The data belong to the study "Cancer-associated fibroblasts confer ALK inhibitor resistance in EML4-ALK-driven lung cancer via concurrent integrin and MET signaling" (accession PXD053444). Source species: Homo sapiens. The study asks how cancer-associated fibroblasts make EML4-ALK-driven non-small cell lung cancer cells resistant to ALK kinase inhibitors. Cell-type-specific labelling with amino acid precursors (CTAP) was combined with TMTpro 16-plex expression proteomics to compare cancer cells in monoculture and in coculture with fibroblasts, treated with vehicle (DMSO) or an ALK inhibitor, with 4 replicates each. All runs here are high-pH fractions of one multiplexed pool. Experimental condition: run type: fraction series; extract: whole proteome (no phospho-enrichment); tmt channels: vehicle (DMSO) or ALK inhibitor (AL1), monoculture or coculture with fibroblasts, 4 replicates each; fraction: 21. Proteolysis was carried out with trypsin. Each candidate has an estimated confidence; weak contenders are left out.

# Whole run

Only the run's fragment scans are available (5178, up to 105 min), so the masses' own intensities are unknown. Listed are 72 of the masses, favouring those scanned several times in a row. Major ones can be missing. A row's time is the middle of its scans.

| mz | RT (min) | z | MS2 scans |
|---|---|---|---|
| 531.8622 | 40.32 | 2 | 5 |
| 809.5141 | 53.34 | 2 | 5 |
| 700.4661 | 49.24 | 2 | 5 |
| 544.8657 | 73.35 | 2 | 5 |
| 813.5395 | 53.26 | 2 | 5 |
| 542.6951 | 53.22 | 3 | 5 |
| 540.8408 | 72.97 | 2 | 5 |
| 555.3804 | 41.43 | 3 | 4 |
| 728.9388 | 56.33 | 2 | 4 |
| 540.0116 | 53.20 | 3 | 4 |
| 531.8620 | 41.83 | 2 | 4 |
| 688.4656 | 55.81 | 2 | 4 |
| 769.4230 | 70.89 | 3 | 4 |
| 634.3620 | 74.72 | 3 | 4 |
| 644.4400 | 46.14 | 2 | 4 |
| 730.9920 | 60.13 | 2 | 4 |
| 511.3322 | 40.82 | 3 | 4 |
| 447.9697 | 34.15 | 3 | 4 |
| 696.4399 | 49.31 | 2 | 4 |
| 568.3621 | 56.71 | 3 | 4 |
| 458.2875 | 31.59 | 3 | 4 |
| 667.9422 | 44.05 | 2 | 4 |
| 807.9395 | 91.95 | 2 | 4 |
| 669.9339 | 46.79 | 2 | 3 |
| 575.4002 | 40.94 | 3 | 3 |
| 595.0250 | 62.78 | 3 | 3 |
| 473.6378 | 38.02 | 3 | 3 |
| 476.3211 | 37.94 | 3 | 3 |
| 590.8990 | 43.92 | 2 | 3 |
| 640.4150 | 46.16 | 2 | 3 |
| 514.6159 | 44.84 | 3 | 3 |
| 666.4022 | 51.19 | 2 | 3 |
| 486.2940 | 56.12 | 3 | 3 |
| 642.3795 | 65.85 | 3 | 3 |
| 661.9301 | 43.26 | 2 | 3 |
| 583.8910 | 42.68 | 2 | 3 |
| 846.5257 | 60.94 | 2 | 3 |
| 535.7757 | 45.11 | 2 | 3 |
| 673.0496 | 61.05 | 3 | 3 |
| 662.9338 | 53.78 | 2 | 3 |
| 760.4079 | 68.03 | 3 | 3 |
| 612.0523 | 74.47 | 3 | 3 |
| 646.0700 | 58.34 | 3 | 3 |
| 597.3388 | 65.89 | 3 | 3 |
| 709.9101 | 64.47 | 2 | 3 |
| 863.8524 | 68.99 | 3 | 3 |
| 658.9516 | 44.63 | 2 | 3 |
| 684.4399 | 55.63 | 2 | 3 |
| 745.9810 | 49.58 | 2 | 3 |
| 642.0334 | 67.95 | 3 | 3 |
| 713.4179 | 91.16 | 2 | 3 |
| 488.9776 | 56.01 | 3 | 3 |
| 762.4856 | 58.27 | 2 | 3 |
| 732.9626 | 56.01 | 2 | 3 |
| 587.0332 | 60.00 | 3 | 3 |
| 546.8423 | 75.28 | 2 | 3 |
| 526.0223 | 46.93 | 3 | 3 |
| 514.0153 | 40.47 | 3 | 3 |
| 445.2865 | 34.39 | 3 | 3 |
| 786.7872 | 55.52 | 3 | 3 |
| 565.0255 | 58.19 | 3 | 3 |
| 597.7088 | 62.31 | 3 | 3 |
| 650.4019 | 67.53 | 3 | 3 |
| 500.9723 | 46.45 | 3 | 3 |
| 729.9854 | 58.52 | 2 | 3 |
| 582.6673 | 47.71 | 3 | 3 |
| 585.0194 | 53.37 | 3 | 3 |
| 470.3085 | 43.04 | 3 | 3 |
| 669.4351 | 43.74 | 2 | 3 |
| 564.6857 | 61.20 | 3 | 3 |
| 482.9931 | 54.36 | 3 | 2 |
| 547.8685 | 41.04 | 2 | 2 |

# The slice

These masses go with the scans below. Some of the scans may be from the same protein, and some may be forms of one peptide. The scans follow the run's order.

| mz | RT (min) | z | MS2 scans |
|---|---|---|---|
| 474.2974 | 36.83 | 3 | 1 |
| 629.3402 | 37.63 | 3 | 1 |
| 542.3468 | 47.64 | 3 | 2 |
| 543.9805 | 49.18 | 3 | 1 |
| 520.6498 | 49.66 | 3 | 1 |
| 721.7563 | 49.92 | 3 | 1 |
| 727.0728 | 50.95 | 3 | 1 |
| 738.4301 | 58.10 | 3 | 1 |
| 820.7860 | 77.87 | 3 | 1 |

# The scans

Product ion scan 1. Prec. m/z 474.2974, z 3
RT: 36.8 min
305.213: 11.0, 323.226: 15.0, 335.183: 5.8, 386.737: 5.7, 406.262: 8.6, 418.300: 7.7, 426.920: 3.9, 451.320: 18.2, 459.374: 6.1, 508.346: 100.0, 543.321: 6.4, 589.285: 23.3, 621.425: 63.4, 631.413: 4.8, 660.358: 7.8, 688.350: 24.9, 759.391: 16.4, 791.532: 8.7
Peak identities: [(451.320, "y1+ +K[TMTpro]"), (508.346, "y2+ +G"), (621.425, "y3+ +L"), (791.532, "y5+ +GI"), (406.262, "b1+ +[TMTpro]-T"), (543.321, "b2+ +H"), (335.183, "b4-H2O++"), (305.213, "cleaved tag")]
Shortlist: {"[TMTpro]-THSGILGK[TMTpro]": "99%"}
From: E3 ubiquitin-protein ligase MYCBP2 (MYCBP2, O75592)

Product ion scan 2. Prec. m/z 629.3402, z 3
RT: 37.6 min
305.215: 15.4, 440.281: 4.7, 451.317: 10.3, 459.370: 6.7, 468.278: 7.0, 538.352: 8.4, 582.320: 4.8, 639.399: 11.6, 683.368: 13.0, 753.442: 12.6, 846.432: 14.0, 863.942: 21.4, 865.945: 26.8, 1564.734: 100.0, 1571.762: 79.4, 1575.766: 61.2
Peak identities: [(451.317, "y1+ +K[TMTpro]"), (538.352, "y2+ +S"), (639.399, "y3+ +T"), (753.442, "y4+ +N"), (468.278, "b1+ +[TMTpro]-Y"), (582.320, "b2+ +N"), (683.368, "b3+ +T"), (846.432, "b4+ +Y"), (440.281, "a1+"), (305.215, "cleaved tag")]
Shortlist: {"[TMTpro]-YNTYMRNTSK[TMTpro]": "99%"}
From: Eukaryotic translation initiation factor 3 subunit H (EIF3H, O15372)

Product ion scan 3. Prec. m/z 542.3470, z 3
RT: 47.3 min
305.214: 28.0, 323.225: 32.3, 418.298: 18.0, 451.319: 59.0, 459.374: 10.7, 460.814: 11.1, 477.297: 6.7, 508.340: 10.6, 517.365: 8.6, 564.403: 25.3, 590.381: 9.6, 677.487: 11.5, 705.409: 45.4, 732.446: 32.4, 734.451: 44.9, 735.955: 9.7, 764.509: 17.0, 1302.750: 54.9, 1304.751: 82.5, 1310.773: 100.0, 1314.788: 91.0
Peak identities: [(451.319, "y1+ +K[TMTpro]"), (564.403, "y2+ +L"), (677.487, "y3+ +L"), (460.814, "y5++ +RS"), (477.297, "b2+ +[TMTpro]-AT"), (590.381, "b3+ +L"), (705.409, "b4+ +D"), (305.214, "cleaved tag")]
Shortlist: {"[TMTpro]-ATLDRSLLK[TMTpro]": "99%"}
From: Thiosulfate sulfurtransferase (TST, Q16762)

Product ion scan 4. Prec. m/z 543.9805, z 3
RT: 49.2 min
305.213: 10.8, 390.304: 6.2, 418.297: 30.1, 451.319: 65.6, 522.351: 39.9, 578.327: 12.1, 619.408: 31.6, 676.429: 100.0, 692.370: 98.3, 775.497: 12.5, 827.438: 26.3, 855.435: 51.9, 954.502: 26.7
Peak identities: [(451.319, "y1+ +K[TMTpro]"), (522.351, "y2+ +A"), (619.408, "y3+ +P"), (676.429, "y4+ +G"), (775.497, "y5+ +V"), (418.297, "b1+ +[TMTpro]-I"), (578.327, "b2+ +C[Carbamidomethyl]"), (692.370, "b3+ +N"), (855.435, "b4+ +Y"), (954.502, "b5+ +V"), (390.304, "a1+"), (827.438, "a4+"), (305.213, "cleaved tag")]
Shortlist: {"[TMTpro]-IC[Carbamidomethyl]NYVGPAK[TMTpro]": "99%"}
From: Nuclear factor NF-kappa-B p105 subunit (NFKB1, P19838)

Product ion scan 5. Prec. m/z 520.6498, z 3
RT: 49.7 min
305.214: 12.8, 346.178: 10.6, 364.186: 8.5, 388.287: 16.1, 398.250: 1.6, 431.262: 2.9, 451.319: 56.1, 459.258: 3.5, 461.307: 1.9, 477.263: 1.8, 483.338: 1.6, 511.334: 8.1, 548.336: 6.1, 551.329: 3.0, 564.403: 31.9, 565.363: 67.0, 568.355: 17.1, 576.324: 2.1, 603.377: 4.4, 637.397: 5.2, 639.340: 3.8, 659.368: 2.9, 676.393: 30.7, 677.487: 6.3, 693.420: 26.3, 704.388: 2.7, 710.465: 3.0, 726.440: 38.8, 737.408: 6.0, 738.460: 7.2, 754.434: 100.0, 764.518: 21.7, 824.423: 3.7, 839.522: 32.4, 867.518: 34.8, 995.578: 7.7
Peak identities: [(451.319, "y1+ +K[TMTpro]"), (565.363, "y2+ +N"), (693.420, "y3+ +Q"), (398.250, "b3+ +QRL"), (511.334, "b4+ +L"), (568.355, "b5+ +G"), (754.434, "b6+ +W"), (867.518, "b7+ +I"), (995.578, "b8+ +Q"), (548.336, "y2-NH3+"), (676.393, "y3-NH3+"), (551.329, "b5-NH3+"), (737.408, "b6-NH3+"), (483.338, "a4+"), (726.440, "a6+"), (839.522, "a7+"), (305.214, "cleaved tag")]
Shortlist: {"QRLLGWIQNK[TMTpro]": "99%"}
From: Filamin-C (FLNC, Q14315) (or a close relative)

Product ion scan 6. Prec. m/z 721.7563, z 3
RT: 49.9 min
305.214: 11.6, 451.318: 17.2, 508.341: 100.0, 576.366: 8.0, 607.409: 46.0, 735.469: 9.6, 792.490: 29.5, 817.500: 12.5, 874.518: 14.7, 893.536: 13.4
Peak identities: [(451.318, "y1+ +K[TMTpro]"), (508.341, "y2+ +G"), (607.409, "y3+ +V"), (735.469, "y4+ +Q"), (792.490, "y5+ +G"), (893.536, "y6+ +T"), (817.500, "b4+"), (874.518, "b5+ +G"), (305.214, "cleaved tag")]
Shortlist: {"[TMTpro]-VRAWGPGLETGQVGK[TMTpro]": "99%"}
From: Filamin-C (FLNC, Q14315)

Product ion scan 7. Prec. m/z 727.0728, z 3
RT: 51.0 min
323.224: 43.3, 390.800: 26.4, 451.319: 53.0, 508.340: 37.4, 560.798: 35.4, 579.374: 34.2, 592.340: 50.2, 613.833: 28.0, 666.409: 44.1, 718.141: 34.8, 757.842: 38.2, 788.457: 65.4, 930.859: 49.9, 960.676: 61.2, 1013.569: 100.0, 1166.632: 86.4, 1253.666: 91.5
Peak identities: [(451.319, "y1+ +K[TMTpro]"), (579.374, "y2+ +Q"), (666.409, "y3+ +S"), (1166.632, "y8+"), (592.340, "b2+ +[TMTpro]-WT"), (788.457, "b4+ +PV"), (1013.569, "b7+ +GPA")]
Shortlist: {"[TMTpro]-WTPVGPAPSTSQSQK[TMTpro]": "90%"}
From: AF4/FMR2 family member 4 (AFF4, Q9UHB7)

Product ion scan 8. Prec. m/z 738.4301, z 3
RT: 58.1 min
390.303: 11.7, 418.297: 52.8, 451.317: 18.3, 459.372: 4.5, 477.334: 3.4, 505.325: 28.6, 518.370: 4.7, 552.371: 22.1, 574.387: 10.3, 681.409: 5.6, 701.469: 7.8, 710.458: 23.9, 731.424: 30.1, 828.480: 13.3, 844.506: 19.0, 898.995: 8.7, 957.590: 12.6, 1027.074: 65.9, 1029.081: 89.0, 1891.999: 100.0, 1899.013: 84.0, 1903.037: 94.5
Peak identities: [(451.317, "y1+ +K[TMTpro]"), (552.371, "y2+ +T"), (681.409, "y3+ +E"), (828.480, "y4+ +F"), (418.297, "b1+ +[TMTpro]-L"), (505.325, "b2+ +S"), (731.424, "b4+ +PE"), (844.506, "b5+ +L"), (957.590, "b6+ +L"), (390.303, "a1+"), (477.334, "a2+"), (574.387, "a3+")]
Shortlist: {"[TMTpro]-LSPELLNTGRFETK[TMTpro]": "99%"}
From: Hexokinase-2 (HK2, P52789)

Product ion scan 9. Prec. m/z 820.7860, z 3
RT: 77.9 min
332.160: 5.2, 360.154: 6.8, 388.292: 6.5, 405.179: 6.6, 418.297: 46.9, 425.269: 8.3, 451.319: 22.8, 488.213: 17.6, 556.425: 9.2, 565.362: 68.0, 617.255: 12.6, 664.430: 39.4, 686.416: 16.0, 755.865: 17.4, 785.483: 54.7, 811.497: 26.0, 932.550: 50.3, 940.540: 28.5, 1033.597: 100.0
Peak identities: [(451.319, "y1+ +K[TMTpro]"), (565.362, "y2+ +N"), (664.430, "y3+ +V"), (811.497, "y4+ +F"), (940.540, "y5+ +E"), (418.297, "b1+ +[TMTpro]-L"), (686.416, "b4+ +PNG"), (785.483, "b5+ +V"), (932.550, "b6+ +F"), (1033.597, "b7+ +T"), (360.154, "internal PDF"), (488.213, "internal PDFQ"), (617.255, "internal PDFQE")]
Shortlist: {"[TMTpro]-LPNGVFTPDFQEFVNK[TMTpro]": "99%"}
From: Dual specificity mitogen-activated protein kinase kinase 2 (MAP2K2, P36507)

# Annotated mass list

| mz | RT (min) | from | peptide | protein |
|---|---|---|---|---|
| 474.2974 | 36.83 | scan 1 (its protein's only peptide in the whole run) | [TMTpro]-THSGILGK[TMTpro] | MYCBP2 (rests on one peptide) |
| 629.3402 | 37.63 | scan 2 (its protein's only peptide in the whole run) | [TMTpro]-YNTYMRNTSK[TMTpro] | EIF3H (rests on one peptide) |
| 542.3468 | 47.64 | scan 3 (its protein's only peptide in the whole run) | [TMTpro]-ATLDRSLLK[TMTpro] | TST (rests on one peptide) |
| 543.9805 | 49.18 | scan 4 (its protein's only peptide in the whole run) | [TMTpro]-IC[Carbamidomethyl]NYVGPAK[TMTpro] | NFKB1 (rests on one peptide) |
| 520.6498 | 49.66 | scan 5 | QRLLGWIQNK[TMTpro] | FLNC (or a close relative) |
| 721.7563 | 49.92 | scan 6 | [TMTpro]-VRAWGPGLETGQVGK[TMTpro] | FLNC |
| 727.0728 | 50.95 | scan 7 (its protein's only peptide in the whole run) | [TMTpro]-WTPVGPAPSTSQSQK[TMTpro] | AFF4 (rests on one peptide) |
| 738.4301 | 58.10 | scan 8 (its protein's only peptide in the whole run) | [TMTpro]-LSPELLNTGRFETK[TMTpro] | HK2 (rests on one peptide) |
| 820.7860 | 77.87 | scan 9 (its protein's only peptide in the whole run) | [TMTpro]-LPNGVFTPDFQEFVNK[TMTpro] | MAP2K2 (rests on one peptide) |

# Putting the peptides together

- Scans 5 and 6: 2 peptides of Filamin-C (FLNC, Q14315). These scans cover residues 163-172 and 574-588 of its 2725 residues. 1 of the peptides could also come from a close relative.